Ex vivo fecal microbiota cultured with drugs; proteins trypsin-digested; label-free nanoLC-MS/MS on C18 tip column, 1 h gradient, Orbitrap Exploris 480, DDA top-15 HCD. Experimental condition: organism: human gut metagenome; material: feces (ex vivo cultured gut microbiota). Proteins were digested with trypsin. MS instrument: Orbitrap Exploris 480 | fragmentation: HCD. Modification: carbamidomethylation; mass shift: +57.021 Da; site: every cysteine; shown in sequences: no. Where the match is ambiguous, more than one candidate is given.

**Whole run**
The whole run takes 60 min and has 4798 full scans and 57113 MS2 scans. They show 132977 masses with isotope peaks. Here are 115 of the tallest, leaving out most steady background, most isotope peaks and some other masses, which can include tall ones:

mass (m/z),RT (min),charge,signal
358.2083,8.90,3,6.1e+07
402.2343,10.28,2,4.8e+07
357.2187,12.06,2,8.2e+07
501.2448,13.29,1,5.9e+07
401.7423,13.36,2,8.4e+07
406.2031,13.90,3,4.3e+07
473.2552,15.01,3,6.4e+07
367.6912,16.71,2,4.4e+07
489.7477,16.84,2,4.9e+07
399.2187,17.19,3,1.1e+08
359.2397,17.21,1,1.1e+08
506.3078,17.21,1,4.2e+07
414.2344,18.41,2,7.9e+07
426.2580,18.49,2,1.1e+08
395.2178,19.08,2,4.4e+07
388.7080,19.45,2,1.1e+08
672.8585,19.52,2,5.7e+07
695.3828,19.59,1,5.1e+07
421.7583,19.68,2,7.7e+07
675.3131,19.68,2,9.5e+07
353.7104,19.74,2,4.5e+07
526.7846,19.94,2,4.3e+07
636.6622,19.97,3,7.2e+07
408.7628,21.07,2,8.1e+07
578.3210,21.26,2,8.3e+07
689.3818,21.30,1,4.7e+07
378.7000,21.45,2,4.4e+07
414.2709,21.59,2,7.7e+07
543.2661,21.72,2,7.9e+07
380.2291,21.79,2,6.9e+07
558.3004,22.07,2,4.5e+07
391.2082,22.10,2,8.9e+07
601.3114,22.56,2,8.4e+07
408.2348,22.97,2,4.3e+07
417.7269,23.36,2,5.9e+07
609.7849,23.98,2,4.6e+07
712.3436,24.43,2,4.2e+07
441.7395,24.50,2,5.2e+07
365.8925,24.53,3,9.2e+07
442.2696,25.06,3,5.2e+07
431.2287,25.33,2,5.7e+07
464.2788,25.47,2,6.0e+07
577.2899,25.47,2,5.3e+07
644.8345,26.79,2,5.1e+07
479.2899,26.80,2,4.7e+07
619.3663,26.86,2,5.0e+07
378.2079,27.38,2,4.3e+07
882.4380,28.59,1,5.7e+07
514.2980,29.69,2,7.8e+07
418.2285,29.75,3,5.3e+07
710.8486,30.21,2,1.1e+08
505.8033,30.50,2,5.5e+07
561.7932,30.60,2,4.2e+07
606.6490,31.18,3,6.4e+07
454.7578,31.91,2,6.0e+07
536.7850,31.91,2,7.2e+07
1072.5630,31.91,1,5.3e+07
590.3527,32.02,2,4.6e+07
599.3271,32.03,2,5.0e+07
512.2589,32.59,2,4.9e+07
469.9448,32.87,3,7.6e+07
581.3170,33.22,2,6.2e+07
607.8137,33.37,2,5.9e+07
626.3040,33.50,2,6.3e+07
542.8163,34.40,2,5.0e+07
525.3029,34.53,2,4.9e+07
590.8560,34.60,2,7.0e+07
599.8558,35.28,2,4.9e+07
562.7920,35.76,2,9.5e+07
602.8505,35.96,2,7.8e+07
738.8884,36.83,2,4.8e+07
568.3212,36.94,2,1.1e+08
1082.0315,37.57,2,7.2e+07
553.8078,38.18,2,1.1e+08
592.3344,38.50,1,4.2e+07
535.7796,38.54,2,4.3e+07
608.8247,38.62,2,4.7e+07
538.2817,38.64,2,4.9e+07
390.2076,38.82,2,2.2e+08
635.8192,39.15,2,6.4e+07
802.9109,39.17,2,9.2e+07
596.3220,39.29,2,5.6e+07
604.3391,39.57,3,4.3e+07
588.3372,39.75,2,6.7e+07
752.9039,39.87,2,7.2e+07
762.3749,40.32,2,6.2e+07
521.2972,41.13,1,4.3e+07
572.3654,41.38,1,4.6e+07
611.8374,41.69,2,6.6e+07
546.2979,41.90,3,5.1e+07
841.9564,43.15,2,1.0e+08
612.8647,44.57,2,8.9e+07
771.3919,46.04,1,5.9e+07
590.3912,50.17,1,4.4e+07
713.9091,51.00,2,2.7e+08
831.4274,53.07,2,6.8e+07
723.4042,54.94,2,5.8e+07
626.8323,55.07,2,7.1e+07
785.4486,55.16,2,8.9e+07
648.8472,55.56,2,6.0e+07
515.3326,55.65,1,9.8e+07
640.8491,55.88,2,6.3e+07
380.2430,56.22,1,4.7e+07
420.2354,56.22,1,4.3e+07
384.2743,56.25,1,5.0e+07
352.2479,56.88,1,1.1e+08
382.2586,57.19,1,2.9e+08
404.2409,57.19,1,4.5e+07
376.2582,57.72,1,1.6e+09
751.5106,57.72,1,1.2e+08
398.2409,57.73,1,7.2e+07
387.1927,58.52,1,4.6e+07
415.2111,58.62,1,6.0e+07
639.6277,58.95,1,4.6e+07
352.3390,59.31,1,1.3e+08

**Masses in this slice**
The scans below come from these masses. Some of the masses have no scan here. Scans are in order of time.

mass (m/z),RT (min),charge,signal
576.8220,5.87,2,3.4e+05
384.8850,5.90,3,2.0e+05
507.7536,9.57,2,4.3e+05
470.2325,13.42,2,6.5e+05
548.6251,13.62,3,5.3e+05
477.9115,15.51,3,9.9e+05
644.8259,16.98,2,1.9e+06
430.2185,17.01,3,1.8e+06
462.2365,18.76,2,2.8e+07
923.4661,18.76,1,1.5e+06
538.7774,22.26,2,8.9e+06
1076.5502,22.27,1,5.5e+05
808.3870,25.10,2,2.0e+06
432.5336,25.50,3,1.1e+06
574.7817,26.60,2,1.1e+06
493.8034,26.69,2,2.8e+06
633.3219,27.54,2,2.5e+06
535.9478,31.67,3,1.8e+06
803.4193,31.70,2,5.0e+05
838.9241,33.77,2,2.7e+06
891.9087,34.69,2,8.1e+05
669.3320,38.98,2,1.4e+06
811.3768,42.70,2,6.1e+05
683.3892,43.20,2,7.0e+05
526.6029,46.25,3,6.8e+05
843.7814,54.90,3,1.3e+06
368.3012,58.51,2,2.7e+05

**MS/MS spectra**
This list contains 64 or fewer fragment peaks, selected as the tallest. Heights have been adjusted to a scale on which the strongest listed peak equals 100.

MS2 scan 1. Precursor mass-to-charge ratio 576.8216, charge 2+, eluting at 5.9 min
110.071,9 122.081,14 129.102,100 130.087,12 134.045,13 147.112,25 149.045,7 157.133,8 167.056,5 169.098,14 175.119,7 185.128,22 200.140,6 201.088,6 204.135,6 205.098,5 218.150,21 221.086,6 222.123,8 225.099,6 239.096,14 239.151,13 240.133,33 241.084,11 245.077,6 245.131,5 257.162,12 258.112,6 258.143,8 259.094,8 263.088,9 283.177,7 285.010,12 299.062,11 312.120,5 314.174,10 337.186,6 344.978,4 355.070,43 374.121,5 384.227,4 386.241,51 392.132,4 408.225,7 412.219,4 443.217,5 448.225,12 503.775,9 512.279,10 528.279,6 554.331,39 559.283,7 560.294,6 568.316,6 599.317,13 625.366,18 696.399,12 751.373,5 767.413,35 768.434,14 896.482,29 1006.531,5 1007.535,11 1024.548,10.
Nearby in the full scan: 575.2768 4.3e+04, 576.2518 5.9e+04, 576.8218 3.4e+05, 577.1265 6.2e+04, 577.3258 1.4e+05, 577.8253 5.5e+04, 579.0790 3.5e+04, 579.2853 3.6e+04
Interpreted peaks: 147.112 [y(1) +K] | 218.150 [y(2) +A] | 386.241 [y(4) +PA] | 554.331 [y(6) +PA] | 625.366 [y(7) +A] | 696.399 [y(8) +A] | 384.227 [y(9)(2+) +A] | 896.482 [y(10) +E] | 1024.548 [y(11) +Q] | 257.162 [b(2) +KQ] | 528.279 [b(5) +EAA] | 599.317 [b(6) +A] | 767.413 [b(8) +PA] | 1006.531 [b(11) +PAA] | 503.775 [b(11)(2+)] | 129.102 [y(1)-H2O] | 130.087 [y(1)-NH3] | 200.140 [y(2)-H2O] | 1007.535 [y(11)-NH3] | 239.151 [b(2)-H2O] | 240.133 [b(2)-NH3] | 568.316 [parent-NH3(2+)] | 169.098 [AP internal] | 201.088 [EA internal] | 337.186 [APAP internal] | 408.225 [PAPAA internal]
Top candidate: KQEAAAPAPAAK (confidence 0.99)

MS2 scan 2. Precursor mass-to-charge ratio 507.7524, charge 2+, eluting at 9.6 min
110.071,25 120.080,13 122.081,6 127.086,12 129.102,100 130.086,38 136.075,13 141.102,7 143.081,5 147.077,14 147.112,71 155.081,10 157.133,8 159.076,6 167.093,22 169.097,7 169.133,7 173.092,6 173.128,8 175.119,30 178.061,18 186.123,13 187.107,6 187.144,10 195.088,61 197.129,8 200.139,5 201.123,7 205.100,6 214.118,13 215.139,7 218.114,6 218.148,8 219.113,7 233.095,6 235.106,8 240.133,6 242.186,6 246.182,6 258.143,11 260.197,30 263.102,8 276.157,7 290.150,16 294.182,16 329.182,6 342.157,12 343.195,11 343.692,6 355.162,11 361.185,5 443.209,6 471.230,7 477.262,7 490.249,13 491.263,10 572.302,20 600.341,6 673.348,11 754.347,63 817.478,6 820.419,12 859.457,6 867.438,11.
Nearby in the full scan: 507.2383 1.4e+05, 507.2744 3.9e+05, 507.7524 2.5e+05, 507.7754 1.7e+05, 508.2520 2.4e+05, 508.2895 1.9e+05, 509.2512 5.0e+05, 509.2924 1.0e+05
Interpreted peaks: 147.112 [y(1) +K] | 218.148 [y(2) +A] | 572.302 [y(5) +PEQ] | 673.348 [y(6) +T] | 820.419 [y(7) +F] | 195.088 [b(2) +GH] | 342.157 [b(3) +F] | 443.209 [b(4) +T] | 129.102 [y(1)-H2O] | 130.086 [y(1)-NH3] | 200.139 [y(2)-H2O] | 201.123 [y(2)-NH3] | 329.182 [y(3)-NH3] | 167.093 [a(2)] | 355.162 [PEQ internal] | 110.071 [imm(H)] | 120.080 [imm(F)]
Top candidate: GHFTPEQAK (confidence 0.99)

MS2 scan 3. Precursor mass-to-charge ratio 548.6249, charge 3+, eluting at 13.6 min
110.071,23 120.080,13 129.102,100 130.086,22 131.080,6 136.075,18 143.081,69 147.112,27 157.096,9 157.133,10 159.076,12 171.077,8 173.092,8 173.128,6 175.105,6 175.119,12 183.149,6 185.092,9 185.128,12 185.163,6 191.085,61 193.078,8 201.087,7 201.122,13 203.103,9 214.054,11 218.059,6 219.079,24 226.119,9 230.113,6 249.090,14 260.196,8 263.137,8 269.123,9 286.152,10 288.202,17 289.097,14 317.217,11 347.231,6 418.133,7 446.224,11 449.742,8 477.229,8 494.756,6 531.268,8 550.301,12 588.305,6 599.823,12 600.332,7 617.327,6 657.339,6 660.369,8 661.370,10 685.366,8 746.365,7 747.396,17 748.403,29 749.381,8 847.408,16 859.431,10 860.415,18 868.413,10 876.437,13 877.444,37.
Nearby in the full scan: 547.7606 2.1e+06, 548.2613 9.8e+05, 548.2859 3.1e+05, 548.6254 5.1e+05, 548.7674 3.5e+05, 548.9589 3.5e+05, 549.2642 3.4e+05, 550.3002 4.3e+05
Interpreted peaks: 147.112 [y(1) +K] | 260.196 [y(2) +L] | 317.217 [y(3) +G] | 617.327 [y(6) +ANN(+0.98)] | 746.365 [y(7) +E] | 860.415 [y(8) +N] | 446.224 [b(4)] | 449.742 [b(8)(2+)] | 129.102 [y(1)-H2O] | 130.086 [y(1)-NH3] | 749.381 [y(14)-NH3(2+)] | 263.137 [b(5)-H2O(2+)] | 203.103 [a(2)]
Top candidate: ETKSPIQNEANN(+0.98)GLK (confidence 0.70); ETKSPIQNEAN(+0.98)NGLK (confidence 0.10)

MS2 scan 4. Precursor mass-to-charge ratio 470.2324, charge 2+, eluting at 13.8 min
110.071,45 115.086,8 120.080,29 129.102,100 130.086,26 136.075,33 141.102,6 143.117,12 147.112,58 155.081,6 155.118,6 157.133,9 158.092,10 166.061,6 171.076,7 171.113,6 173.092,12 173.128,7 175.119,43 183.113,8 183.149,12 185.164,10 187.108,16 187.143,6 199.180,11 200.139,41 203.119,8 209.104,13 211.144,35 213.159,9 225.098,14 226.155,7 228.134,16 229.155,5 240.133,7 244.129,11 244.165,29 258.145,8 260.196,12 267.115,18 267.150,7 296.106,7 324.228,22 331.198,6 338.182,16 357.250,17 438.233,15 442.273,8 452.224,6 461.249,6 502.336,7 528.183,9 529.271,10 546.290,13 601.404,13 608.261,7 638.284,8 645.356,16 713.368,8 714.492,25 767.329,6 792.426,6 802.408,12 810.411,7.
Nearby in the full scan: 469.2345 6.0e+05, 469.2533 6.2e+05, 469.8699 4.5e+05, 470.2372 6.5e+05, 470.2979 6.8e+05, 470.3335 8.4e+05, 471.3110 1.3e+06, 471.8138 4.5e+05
Interpreted peaks: 147.112 [y(1) +K] | 244.165 [y(2) +P] | 331.198 [y(3) +S] | 546.290 [y(5) +NT] | 645.356 [y(6) +V] | 792.426 [y(7) +F] | 129.102 [y(1)-H2O] | 130.086 [y(1)-NH3] | 226.155 [y(2)-H2O] | 267.115 [a(2)] | 438.233 [parent-CH4SO(2+)] | 120.080 [imm(F)]
Top candidate: M(+15.99)FVNTSPK (confidence 0.99)

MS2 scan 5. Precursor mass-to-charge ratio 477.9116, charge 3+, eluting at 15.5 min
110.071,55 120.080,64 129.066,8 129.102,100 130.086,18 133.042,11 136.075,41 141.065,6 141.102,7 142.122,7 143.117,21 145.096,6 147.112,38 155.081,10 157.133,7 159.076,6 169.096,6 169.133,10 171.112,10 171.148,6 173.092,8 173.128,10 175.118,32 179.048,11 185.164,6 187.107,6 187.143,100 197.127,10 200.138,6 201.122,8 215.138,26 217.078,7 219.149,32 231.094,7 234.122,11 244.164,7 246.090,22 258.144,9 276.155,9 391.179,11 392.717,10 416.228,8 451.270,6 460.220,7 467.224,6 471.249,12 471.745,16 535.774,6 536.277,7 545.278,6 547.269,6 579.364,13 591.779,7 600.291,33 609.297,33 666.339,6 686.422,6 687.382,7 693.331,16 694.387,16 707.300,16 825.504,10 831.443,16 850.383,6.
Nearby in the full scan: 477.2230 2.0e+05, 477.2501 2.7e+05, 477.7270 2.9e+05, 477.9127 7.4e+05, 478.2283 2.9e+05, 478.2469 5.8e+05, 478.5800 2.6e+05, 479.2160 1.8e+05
Interpreted peaks: 175.118 [y(1) +R] | 451.270 [y(3) +YL] | 579.364 [y(4) +K] | 694.387 [y(5) +D] | 831.443 [y(6) +H] | 416.228 [y(6)(2+)] | 609.297 [y(9)(2+) +EEQ] | 215.138 [b(2) +TI] | 471.249 [y(7)-H2O(2+)] | 471.745 [y(7)-NH3(2+)] | 535.774 [y(8)-H2O(2+)] | 600.291 [y(9)-H2O(2+)] | 197.127 [b(2)-H2O] | 187.143 [a(2)] | 110.071 [imm(H)] | 136.075 [imm(Y)] | 536.277 [y(8)-H2O(2+)+i]
Top candidate: TIEEQHDKYLR (confidence 0.99)

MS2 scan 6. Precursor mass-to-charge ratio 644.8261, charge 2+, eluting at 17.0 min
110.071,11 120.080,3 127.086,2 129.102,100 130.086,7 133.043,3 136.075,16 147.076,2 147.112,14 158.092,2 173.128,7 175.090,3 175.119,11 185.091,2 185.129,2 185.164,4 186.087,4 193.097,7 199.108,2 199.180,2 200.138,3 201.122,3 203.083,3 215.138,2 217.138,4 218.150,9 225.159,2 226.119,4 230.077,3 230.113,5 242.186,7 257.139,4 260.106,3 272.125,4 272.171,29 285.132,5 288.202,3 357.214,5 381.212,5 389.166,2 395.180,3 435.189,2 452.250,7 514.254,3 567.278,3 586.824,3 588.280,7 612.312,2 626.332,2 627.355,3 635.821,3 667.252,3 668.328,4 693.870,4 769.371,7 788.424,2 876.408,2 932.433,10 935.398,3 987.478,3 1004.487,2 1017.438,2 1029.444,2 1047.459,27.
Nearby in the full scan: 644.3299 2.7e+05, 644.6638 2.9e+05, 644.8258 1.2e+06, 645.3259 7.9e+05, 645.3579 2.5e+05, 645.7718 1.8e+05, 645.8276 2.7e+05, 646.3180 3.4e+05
Interpreted peaks: 147.112 [y(1) +K] | 218.150 [y(2) +A] | 381.212 [y(3) +Y] | 452.250 [y(4) +A] | 567.278 [y(5) +D] | 668.328 [y(6) +T] | 769.371 [y(7) +T] | 932.433 [y(8) +Y] | 1047.459 [y(9) +D] | 588.280 [y(10)(2+) +K] | 242.186 [b(2) +LK] | 357.214 [b(3) +D] | 129.102 [y(1)-H2O] | 130.086 [y(1)-NH3] | 200.138 [y(2)-H2O] | 201.122 [y(2)-NH3] | 1029.444 [y(9)-H2O] | 225.159 [b(2)-NH3] | 635.821 [parent-H2O(2+)] | 389.166 [TTDA internal] | 136.075 [imm(Y)]
Top candidate: LKDYTTDAYAK (confidence 0.99)

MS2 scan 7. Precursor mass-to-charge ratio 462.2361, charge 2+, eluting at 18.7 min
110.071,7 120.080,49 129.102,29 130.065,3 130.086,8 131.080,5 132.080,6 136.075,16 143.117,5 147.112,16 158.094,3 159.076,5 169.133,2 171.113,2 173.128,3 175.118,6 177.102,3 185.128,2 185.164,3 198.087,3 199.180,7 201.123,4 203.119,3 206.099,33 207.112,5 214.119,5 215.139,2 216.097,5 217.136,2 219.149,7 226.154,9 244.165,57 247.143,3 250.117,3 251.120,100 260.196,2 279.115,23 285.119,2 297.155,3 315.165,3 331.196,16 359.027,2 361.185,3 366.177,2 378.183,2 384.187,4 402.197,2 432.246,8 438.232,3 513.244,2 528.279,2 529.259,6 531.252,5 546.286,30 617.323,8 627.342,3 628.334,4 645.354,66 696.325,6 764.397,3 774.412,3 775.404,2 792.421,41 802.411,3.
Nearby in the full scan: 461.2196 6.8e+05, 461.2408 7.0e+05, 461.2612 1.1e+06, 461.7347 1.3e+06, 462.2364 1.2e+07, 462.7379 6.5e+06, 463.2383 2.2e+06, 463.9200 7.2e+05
Compared with scan 4, this peptide measures about 15.99 Da lighter. The peaks in common include scan 4's y(1), y(2), y(3), y(5), y(6) and y(7).
Interpreted peaks: 147.112 [y(1) +K] | 244.165 [y(2) +P] | 331.196 [y(3) +S] | 432.246 [y(4) +T] | 546.286 [y(5) +N] | 645.354 [y(6) +V] | 792.421 [y(7) +F] | 279.115 [b(2) +MF] | 378.183 [b(3) +V] | 129.102 [y(1)-H2O] | 130.086 [y(1)-NH3] | 226.154 [y(2)-H2O] | 528.279 [y(5)-H2O] | 529.259 [y(5)-NH3] | 627.342 [y(6)-H2O] | 774.412 [y(7)-H2O] | 251.120 [a(2)] | 198.087 [NT-H2O internal] | 214.119 [VN internal] | 216.097 [NT internal] | 219.149 [FV-CO internal] | 247.143 [FV internal] | 297.155 [VNT-H2O internal] | 315.165 [VNT internal] | 361.185 [FVN internal] | 402.197 [VNTS internal] | 120.080 [imm(F)]
Top candidate: MFVNTSPK (confidence 0.99)

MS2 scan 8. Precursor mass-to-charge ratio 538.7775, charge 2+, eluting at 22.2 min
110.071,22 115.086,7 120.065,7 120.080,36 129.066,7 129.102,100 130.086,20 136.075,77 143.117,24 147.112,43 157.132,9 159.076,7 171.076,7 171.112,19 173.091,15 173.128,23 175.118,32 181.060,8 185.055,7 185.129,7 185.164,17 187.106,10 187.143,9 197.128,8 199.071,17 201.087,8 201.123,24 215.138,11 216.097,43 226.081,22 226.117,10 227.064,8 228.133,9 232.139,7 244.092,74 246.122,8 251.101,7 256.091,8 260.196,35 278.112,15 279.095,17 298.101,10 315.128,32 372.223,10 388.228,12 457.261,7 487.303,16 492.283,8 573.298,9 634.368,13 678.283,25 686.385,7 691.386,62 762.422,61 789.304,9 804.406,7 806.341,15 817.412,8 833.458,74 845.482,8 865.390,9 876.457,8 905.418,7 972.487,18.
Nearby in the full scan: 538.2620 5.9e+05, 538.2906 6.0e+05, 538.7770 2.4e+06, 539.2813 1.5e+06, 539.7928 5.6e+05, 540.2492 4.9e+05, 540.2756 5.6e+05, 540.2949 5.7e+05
Interpreted peaks: 175.118 [y(1) +R] | 388.228 [y(3) +VN] | 634.368 [y(5) +FV] | 691.386 [y(6) +G] | 762.422 [y(7) +A] | 833.458 [y(8) +A] | 244.092 [b(2) +NE] | 315.128 [b(3) +A] | 226.081 [b(2)-H2O] | 227.064 [b(2)-NH3] | 298.101 [b(3)-NH3] | 216.097 [a(2)] | 120.080 [imm(F)]
Top candidate: NEAAGFVVNR (confidence 0.99)

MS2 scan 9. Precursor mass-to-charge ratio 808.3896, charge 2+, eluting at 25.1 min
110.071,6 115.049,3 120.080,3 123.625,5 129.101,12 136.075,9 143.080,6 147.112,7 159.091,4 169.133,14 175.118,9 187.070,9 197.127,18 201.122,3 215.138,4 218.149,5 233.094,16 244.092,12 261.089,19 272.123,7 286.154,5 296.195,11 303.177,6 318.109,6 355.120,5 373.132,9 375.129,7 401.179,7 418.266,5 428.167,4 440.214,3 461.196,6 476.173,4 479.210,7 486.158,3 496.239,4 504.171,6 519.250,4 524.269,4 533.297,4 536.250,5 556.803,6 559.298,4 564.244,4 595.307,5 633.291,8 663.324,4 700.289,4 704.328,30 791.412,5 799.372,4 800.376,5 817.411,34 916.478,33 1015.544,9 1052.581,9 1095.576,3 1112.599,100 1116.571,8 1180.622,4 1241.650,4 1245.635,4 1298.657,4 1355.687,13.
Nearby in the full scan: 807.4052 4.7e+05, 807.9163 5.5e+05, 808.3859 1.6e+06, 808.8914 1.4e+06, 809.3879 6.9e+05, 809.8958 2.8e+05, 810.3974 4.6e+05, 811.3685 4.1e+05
Interpreted peaks: 175.118 [y(1) +R] | 303.177 [y(3) +GA] | 519.250 [y(5) +SE] | 633.291 [y(6) +N] | 704.328 [y(7) +A] | 817.411 [y(8) +I] | 916.478 [y(9) +V] | 1015.544 [y(10) +V] | 1112.599 [y(11) +P] | 556.803 [y(11)(2+)] | 1241.650 [y(12) +E] | 1298.657 [y(13) +G] | 1355.687 [y(14) +G] | 261.089 [b(2) +ME] | 318.109 [b(3) +G] | 375.129 [b(4) +G] | 504.171 [b(5) +E] | 700.289 [b(7) +PV] | 799.372 [b(8) +V] | 286.154 [y(3)-NH3] | 800.376 [y(8)-NH3] | 1095.576 [y(11)-NH3] | 486.158 [b(5)-H2O] | 233.094 [a(2)] | 115.049 [GG internal] | 169.133 [PV-CO internal] | 187.070 [EG internal] | 197.127 [PV internal] | 244.092 [EGG internal] | 296.195 [PVV internal] | 373.132 [EGGE internal]
Top candidate: MEGGEPVVIANSEGAR (confidence 0.99)

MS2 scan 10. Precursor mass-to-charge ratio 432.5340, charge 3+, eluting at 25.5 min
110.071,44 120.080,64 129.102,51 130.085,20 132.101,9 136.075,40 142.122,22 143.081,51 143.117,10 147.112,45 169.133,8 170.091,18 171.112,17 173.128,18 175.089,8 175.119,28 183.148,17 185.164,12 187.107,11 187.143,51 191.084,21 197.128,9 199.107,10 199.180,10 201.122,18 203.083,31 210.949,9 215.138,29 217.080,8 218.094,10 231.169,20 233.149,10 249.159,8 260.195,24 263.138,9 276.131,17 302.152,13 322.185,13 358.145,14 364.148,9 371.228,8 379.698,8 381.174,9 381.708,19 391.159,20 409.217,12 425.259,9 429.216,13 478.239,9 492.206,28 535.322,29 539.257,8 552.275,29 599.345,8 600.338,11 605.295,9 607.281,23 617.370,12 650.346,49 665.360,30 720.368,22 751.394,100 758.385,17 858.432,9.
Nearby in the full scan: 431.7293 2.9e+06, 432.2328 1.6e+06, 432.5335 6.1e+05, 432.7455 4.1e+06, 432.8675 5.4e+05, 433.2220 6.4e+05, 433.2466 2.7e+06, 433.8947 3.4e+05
Interpreted peaks: 175.119 [y(1) +R] | 478.239 [y(4) +TMA] | 607.281 [y(5) +E] | 720.368 [y(6) +I] | 429.216 [y(7)(2+) +H] | 539.257 [y(9)(2+) +YG] | 191.084 [a(2)] | 110.071 [imm(H)] | 136.075 [imm(Y)]
Top candidate: SMYGHIETMAR (confidence 0.90)

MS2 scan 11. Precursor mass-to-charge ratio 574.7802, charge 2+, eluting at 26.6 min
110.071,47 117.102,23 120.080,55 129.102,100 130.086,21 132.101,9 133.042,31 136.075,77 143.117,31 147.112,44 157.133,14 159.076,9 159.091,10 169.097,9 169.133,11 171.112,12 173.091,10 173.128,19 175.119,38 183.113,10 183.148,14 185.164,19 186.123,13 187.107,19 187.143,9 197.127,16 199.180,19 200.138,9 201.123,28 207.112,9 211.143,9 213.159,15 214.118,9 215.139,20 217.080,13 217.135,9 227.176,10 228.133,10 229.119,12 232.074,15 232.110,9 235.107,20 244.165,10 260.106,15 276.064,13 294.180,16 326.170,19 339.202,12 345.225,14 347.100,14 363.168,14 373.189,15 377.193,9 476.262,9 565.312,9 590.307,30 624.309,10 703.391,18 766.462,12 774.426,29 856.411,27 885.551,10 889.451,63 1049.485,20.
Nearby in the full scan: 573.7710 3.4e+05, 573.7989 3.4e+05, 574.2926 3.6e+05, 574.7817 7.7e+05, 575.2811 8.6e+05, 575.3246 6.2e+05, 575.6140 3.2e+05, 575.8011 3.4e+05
Interpreted peaks: 175.119 [y(1) +R] | 377.193 [y(3) +AM] | 476.262 [y(4) +V] | 590.307 [y(5) +N] | 703.391 [y(6) +I] | 774.426 [y(7) +A] | 889.451 [y(8) +D] | 1049.485 [y(9) +C] | 260.106 [b(2) +VC] | 232.110 [a(2)] | 133.042 [imm(C(cam))]
Top candidate: VCDAINVAMR (confidence 0.99)

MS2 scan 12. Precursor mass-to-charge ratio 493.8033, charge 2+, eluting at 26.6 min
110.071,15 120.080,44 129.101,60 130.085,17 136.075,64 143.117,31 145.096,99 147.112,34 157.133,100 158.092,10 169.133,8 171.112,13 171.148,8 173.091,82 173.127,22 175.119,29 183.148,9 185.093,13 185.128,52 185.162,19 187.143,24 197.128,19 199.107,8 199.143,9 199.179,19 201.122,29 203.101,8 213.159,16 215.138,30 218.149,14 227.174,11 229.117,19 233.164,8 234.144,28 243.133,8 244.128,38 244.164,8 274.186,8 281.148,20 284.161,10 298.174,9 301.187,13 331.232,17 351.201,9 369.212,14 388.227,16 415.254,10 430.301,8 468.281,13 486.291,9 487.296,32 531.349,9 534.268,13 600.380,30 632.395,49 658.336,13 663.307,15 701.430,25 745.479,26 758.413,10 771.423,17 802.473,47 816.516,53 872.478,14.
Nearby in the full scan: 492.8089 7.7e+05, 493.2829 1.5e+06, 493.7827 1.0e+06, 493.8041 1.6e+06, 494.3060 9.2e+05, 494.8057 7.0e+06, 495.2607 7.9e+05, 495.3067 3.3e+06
Interpreted peaks: 175.119 [y(1) +R] | 388.227 [y(3) +VN] | 487.296 [y(4) +V] | 600.380 [y(5) +L] | 701.430 [y(6) +T] | 802.473 [y(7) +T] | 185.128 [b(2) +AL] | 158.092 [y(1)-NH3] | 369.212 [b(4)-H2O] | 157.133 [a(2)] | 415.254 [TTLV internal]
Top candidate: ALTTLVVNR (confidence 0.99)

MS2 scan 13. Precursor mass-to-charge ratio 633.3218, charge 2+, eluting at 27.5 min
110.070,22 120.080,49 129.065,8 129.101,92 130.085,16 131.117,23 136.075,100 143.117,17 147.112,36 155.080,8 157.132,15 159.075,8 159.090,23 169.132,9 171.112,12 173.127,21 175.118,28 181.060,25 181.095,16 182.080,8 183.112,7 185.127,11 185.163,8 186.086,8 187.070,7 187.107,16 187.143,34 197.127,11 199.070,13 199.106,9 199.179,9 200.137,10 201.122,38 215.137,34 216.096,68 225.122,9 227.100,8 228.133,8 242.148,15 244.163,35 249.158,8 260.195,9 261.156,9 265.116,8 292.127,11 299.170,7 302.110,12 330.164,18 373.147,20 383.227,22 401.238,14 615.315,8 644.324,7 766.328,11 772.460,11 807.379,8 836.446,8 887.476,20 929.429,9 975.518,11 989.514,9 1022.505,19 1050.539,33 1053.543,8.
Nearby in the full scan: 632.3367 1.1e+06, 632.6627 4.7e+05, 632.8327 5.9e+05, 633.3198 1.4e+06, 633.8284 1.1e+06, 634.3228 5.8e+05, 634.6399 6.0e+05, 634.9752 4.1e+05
Interpreted peaks: 147.112 [y(1) +K] | 244.163 [y(2) +P] | 887.476 [y(8)] | 1050.539 [y(9) +Y] | 216.096 [b(2) +SQ] | 129.101 [y(1)-H2O] | 130.085 [y(1)-NH3] | 199.070 [b(2)-NH3] | 136.075 [imm(Y)]
Top candidate: SQYDSTLNLPK (confidence 0.85)

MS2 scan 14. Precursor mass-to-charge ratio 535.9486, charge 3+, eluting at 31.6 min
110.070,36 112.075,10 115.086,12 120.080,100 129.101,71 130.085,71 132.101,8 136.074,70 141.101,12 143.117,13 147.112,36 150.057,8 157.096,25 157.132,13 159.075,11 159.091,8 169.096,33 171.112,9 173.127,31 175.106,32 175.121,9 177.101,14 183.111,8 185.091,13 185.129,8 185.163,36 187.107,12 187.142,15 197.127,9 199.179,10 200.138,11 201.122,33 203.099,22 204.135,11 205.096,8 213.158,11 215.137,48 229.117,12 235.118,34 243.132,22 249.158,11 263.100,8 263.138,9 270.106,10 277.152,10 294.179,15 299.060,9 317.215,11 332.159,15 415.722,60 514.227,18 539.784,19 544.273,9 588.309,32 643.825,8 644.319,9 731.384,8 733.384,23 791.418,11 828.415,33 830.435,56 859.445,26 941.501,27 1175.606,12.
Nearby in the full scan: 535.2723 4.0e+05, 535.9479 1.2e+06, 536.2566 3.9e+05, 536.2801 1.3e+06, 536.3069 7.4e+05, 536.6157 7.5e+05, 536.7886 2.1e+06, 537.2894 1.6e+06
Interpreted peaks: 147.112 [y(1) +K] | 294.179 [y(2) +F] | 544.273 [y(4) +SY] | 828.415 [y(7) +GQV] | 941.501 [y(8) +I] | 539.784 [y(9)(2+) +H] | 1175.606 [y(10) +P] | 588.309 [y(10)(2+)] | 203.099 [b(2) +TT] | 129.101 [y(1)-H2O] | 130.085 [y(1)-NH3] | 277.152 [y(2)-NH3] | 643.825 [y(11)-H2O(2+)] | 644.319 [y(11)-NH3(2+)] | 185.091 [b(2)-H2O] | 175.106 [a(2)] | 110.070 [imm(H)] | 120.080 [imm(F)] | 136.074 [imm(Y)]
Top candidate: TTVEPHIGQVSYFK (confidence 0.99)

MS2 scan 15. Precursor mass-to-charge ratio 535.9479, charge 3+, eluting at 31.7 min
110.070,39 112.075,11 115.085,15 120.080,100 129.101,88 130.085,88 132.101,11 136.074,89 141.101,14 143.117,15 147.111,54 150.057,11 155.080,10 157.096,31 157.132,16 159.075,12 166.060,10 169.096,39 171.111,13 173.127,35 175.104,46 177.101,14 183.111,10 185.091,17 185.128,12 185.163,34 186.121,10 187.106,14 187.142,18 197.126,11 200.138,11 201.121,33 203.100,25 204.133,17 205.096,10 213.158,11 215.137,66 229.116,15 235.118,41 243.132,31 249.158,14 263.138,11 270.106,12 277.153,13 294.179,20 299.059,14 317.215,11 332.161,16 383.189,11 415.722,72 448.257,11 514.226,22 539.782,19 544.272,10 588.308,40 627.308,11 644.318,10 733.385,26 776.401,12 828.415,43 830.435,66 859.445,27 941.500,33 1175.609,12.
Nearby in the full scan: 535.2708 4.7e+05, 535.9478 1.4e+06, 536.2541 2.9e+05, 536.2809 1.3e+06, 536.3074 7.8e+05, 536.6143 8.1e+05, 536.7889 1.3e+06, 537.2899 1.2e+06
Same precursor as scan 14 and at about the same time. The peaks in common include that scan's y(1), y(2), y(4), y(7), y(8), y(9)(2+), y(10) and y(10)(2+).
Interpreted peaks: 147.111 [y(1) +K] | 294.179 [y(2) +F] | 544.272 [y(4) +SY] | 828.415 [y(7) +GQV] | 941.500 [y(8) +I] | 539.782 [y(9)(2+) +H] | 1175.609 [y(10) +P] | 588.308 [y(10)(2+)] | 203.100 [b(2) +TT] | 129.101 [y(1)-H2O] | 130.085 [y(1)-NH3] | 277.153 [y(2)-NH3] | 644.318 [y(11)-NH3(2+)] | 185.091 [b(2)-H2O] | 175.104 [a(2)] | 110.070 [imm(H)] | 120.080 [imm(F)] | 136.074 [imm(Y)]
Top candidate: TTVEPHIGQVSYFK (confidence 0.99)

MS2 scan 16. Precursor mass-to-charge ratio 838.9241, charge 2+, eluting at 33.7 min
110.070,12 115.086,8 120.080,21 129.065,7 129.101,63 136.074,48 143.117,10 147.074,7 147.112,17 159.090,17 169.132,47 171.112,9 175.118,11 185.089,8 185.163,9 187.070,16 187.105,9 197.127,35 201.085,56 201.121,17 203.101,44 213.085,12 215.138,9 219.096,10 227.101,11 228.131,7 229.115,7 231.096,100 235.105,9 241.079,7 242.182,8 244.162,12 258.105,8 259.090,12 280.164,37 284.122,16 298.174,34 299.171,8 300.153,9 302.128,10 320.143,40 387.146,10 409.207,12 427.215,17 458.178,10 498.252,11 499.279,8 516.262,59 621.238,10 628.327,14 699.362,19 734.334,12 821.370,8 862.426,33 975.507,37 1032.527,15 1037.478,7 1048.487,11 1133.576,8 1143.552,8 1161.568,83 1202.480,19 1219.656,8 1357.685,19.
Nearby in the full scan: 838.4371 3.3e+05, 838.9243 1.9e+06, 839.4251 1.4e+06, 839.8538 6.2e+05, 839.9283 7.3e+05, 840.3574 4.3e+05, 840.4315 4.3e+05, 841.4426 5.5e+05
Interpreted peaks: 219.096 [y(2) +EA] | 320.143 [y(3) +T] | 516.262 [y(5) +PV] | 242.182 [b(2) +LK] | 499.279 [b(5) +ADA] | 628.327 [b(6) +E] | 699.362 [b(7) +A] | 862.426 [b(8) +Y] | 975.507 [b(9) +L] | 1032.527 [b(10) +G] | 1161.568 [b(11) +E] | 1357.685 [b(13) +PV] | 201.085 [y(2)-H2O] | 302.128 [y(3)-H2O] | 498.252 [y(5)-H2O] | 1143.552 [b(11)-H2O] | 1133.576 [a(11)] | 258.105 [ADA internal] | 280.164 [PVT-H2O internal] | 284.122 [GEP internal] | 298.174 [PVT internal] | 300.153 [LGE internal] | 387.146 [ADAE internal] | 427.215 [EPVT internal] | 136.074 [imm(Y)]
Top candidate: LKADAEAYLGEPVTEA (confidence 0.99)

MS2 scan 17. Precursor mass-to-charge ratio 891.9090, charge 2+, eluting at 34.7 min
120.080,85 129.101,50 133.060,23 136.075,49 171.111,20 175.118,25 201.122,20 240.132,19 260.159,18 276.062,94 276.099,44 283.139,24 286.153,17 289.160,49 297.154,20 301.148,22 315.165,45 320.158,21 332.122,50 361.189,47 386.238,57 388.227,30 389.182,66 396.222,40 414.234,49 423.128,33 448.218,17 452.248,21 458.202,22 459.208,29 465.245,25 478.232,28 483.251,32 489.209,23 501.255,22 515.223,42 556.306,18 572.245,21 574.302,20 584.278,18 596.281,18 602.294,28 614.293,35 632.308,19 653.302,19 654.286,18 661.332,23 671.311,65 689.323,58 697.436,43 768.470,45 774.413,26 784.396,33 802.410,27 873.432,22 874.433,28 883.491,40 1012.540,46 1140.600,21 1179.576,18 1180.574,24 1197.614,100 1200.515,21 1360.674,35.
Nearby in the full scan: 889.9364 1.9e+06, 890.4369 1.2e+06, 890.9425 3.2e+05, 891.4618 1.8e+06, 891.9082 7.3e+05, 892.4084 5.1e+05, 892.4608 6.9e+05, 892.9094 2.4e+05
Interpreted peaks: 175.118 [y(1) +R] | 289.160 [y(3) +GG] | 388.227 [y(4) +V] | 697.436 [y(7) +PVI] | 768.470 [y(8) +A] | 883.491 [y(9) +D] | 1012.540 [y(10) +E] | 1140.600 [y(11) +Q] | 1197.614 [y(12) +G] | 1360.674 [y(13) +Y] | 276.062 [b(2) +DC] | 423.128 [b(3) +F] | 1180.574 [y(12)-NH3] | 120.080 [imm(F)] | 136.075 [imm(Y)]
Top candidate: DCFYGQEDAPVIVGGR (confidence 0.99)

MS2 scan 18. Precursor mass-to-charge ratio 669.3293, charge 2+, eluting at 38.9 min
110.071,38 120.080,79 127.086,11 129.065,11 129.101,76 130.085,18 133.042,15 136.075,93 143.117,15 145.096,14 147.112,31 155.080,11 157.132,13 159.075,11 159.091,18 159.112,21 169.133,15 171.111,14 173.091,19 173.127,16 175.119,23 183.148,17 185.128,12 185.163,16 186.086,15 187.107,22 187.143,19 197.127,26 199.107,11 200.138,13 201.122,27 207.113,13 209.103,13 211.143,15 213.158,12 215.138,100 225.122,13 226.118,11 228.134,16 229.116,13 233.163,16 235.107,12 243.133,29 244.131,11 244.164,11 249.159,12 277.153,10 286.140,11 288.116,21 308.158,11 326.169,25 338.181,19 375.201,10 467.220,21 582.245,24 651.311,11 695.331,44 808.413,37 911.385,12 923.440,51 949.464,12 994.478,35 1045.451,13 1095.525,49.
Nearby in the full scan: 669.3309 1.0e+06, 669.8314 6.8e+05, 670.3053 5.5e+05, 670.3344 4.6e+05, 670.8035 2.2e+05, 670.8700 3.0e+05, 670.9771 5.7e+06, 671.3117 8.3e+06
Interpreted peaks: 175.119 [y(1) +R] | 338.181 [y(2) +Y] | 467.220 [y(3) +E] | 582.245 [y(4) +D] | 695.331 [y(5) +I] | 808.413 [y(6) +I] | 923.440 [y(7) +D] | 994.478 [y(8) +A] | 1095.525 [y(9) +T] | 243.133 [b(2) +EL] | 225.122 [b(2)-H2O] | 326.169 [b(3)-H2O] | 215.138 [a(2)] | 288.116 [TAD internal] | 136.075 [imm(Y)]
Top candidate: ELTADIIDEYR (confidence 0.99)

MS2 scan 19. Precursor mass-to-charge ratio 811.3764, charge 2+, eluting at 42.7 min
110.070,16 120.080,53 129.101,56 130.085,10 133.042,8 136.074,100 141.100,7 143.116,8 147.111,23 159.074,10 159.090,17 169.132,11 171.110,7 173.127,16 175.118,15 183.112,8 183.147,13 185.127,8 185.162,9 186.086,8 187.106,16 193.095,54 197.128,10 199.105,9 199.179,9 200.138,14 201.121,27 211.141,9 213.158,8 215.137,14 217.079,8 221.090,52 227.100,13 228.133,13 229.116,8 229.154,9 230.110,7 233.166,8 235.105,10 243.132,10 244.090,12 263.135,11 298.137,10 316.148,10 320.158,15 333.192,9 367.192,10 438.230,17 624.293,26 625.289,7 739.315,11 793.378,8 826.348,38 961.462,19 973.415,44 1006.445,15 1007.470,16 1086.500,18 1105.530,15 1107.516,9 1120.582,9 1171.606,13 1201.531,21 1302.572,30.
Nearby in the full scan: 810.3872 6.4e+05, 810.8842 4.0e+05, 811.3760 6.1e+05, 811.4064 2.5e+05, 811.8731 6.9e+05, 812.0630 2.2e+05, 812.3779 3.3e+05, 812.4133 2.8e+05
Interpreted peaks: 147.111 [y(1) +K] | 367.192 [y(3) +GY] | 438.230 [y(4) +A] | 624.293 [y(6) +GE] | 739.315 [y(7) +D] | 826.348 [y(8) +S] | 973.415 [y(9) +F] | 1086.500 [y(10) +L] | 1201.531 [y(11) +D] | 1302.572 [y(12) +T] | 221.090 [b(2) +GY] | 320.158 [b(3) +V] | 129.101 [y(1)-H2O] | 130.085 [y(1)-NH3] | 193.095 [a(2)] | 173.127 [VT-CO internal] | 183.112 [VT-H2O internal] | 201.121 [VT internal] | 217.079 [TD internal] | 229.116 [DL internal] | 235.105 [FS internal] | 263.135 [YV internal] | 298.137 [VTD-H2O internal] | 316.148 [VTD internal] | 120.080 [imm(F)] | 136.074 [imm(Y)]
Top candidate: GYVTDLFSDGEAGYK (confidence 0.99)

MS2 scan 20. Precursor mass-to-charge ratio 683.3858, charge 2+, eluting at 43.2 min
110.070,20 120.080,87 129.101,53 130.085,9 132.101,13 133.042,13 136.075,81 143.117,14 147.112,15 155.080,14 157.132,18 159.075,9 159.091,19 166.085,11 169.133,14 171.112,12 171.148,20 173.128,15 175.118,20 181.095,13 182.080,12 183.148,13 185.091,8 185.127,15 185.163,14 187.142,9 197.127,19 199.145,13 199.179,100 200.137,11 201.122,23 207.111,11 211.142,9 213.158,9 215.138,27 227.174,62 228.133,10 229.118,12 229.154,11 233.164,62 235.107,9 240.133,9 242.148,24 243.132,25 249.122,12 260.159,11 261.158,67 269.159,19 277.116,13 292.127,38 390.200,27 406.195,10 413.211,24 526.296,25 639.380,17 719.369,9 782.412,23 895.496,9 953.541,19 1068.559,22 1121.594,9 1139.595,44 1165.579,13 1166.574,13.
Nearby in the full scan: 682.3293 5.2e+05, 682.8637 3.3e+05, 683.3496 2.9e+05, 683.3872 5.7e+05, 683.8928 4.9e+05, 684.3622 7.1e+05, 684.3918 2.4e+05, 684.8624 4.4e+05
Interpreted peaks: 132.101 [y(1) +L] | 269.159 [y(2) +H] | 413.211 [y(4) +GS] | 526.296 [y(5) +I] | 639.380 [y(6) +I] | 953.541 [y(10)] | 1068.559 [y(11) +D] | 1139.595 [y(12) +A] | 227.174 [b(2) +IL] | 1121.594 [y(12)-H2O] | 199.179 [a(2)] | 110.070 [imm(H)]
Top candidate: ILADGGSIIIGSHL (confidence 0.50); ILADGGSLIIGSHL (confidence 0.50)
I/L variants: identical fragment masses.

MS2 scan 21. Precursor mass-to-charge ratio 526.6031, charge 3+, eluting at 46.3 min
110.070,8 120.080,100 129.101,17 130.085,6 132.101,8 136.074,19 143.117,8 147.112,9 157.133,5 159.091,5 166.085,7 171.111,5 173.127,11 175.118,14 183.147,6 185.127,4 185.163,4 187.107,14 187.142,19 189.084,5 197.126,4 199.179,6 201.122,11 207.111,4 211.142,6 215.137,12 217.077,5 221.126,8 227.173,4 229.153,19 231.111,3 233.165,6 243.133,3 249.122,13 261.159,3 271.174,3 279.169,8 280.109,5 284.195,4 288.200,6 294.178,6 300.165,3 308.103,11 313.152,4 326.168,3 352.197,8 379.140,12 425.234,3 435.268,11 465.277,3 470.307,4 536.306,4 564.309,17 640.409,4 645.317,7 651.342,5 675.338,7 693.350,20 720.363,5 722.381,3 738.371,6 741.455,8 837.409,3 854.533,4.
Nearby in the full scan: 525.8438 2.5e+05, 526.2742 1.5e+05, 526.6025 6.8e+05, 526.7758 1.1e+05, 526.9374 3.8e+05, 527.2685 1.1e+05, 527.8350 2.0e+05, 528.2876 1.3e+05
Interpreted peaks: 175.118 [y(1) +R] | 288.200 [y(2) +I] | 435.268 [y(3) +F] | 564.309 [y(4) +E] | 693.350 [y(5) +E] | 215.137 [b(2) +IT] | 352.197 [b(3) +H] | 465.277 [b(4) +L] | 651.342 [b(6) +AD] | 738.371 [b(7) +S] | 271.174 [y(2)-NH3] | 675.338 [y(5)-H2O] | 197.126 [b(2)-H2O] | 720.363 [b(7)-H2O] | 187.142 [a(2)] | 157.133 [LA-CO internal] | 185.127 [LA internal] | 233.165 [FI-CO internal] | 261.159 [FI internal] | 110.070 [imm(H)] | 120.080 [imm(F)]
Top candidate: ITHLADSFEEFIR (confidence 0.99)

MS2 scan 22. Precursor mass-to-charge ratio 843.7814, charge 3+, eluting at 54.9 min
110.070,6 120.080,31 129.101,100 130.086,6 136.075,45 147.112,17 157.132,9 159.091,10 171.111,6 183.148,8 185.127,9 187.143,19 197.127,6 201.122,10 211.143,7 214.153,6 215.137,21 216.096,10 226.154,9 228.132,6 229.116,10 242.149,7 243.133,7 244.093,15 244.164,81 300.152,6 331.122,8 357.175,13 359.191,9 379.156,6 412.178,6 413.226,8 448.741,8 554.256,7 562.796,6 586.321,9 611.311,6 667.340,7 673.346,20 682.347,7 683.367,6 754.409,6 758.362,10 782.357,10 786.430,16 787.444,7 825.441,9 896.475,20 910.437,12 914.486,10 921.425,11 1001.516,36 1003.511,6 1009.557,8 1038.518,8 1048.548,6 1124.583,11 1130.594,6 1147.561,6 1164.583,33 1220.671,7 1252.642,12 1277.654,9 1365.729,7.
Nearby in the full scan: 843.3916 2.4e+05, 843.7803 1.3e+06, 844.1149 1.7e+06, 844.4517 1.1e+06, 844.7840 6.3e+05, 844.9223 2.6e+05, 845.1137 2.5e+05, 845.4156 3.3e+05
Interpreted peaks: 147.112 [y(1) +K] | 244.164 [y(2) +P] | 359.191 [y(3) +D] | 586.321 [y(5) +NL] | 673.346 [y(6) +S] | 786.430 [y(7) +L] | 914.486 [y(8) +Q] | 1001.516 [y(9) +S] | 1164.583 [y(10) +Y] | 1277.654 [y(11) +L] | 215.137 [b(2) +TL] | 754.409 [b(7)] | 825.441 [b(8) +A] | 413.226 [b(8)(2+)] | 896.475 [b(9) +A] | 448.741 [b(9)(2+)] | 1009.557 [b(10) +L] | 1124.583 [b(11) +D] | 562.796 [b(11)(2+)] | 1252.642 [b(12) +Q] | 1365.729 [b(13) +L] | 683.367 [b(13)(2+)] | 129.101 [y(1)-H2O] | 130.086 [y(1)-NH3] | 226.154 [y(2)-H2O] | 1147.561 [y(10)-NH3] | 197.127 [b(2)-H2O] | 187.143 [a(2)] | 157.132 [AL-CO internal] | 185.127 [AL internal] | 201.122 [LS internal] | 214.153 [QL-CO internal] | 216.096 [SQ internal] | 228.132 [NL internal] | 229.116 [LD internal] | 242.149 [QL internal] | 244.093 [DQ internal] | 300.152 [ALD internal] | 357.175 [LDQ internal] | 379.156 [YSQ internal] | 412.178 [PEGQ internal] | 554.256 [PEGQAA internal] | 136.075 [imm(Y)]
Top candidate: TLKPEGQAALDQLYSQLSNLDPK (confidence 0.99)

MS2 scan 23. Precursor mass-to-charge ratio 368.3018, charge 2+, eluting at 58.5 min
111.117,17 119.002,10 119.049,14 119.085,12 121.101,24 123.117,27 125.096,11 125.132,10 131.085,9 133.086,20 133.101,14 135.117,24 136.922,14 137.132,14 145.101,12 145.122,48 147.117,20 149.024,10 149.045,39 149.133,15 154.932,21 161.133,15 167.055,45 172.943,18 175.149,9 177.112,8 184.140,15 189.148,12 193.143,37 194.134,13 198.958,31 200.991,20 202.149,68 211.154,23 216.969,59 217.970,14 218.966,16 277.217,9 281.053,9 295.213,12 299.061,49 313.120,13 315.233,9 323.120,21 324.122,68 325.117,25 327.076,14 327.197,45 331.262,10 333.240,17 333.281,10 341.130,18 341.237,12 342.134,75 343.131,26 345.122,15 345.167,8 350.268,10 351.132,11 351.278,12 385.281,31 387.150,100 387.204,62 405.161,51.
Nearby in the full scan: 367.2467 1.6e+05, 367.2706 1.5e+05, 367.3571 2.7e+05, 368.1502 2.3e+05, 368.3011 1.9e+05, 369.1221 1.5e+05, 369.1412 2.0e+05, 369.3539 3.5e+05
Interpreted peaks: no assignments
Top candidate: no peptide assigned

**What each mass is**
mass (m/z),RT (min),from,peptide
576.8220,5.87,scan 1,KQEAAAPAPAAK
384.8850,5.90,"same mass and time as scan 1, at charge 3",KQEAAAPAPAAK
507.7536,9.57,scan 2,GHFTPEQAK
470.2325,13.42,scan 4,M(+15.99)FVNTSPK
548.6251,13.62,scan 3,ETKSPIQNEANN(+0.98)GLK (uncertain)
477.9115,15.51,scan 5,TIEEQHDKYLR
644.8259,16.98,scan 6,LKDYTTDAYAK
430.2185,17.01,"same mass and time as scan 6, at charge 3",LKDYTTDAYAK
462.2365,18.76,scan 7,MFVNTSPK
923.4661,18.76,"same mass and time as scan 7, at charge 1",MFVNTSPK
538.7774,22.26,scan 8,NEAAGFVVNR
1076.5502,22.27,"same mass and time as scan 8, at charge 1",NEAAGFVVNR
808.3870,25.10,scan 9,MEGGEPVVIANSEGAR
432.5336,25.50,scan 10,SMYGHIETMAR
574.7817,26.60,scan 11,VCDAINVAMR
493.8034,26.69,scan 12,ALTTLVVNR
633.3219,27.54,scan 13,SQYDSTLNLPK
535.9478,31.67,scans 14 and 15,TTVEPHIGQVSYFK
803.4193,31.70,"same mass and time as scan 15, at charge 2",TTVEPHIGQVSYFK
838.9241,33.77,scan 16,LKADAEAYLGEPVTEA
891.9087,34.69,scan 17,DCFYGQEDAPVIVGGR
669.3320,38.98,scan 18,ELTADIIDEYR
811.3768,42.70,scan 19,GYVTDLFSDGEAGYK
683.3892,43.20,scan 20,ILADGGSIIIGSHL (I or L uncertain)
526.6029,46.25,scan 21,ITHLADSFEEFIR
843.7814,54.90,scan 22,TLKPEGQAALDQLYSQLSNLDPK
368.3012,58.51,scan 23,not assigned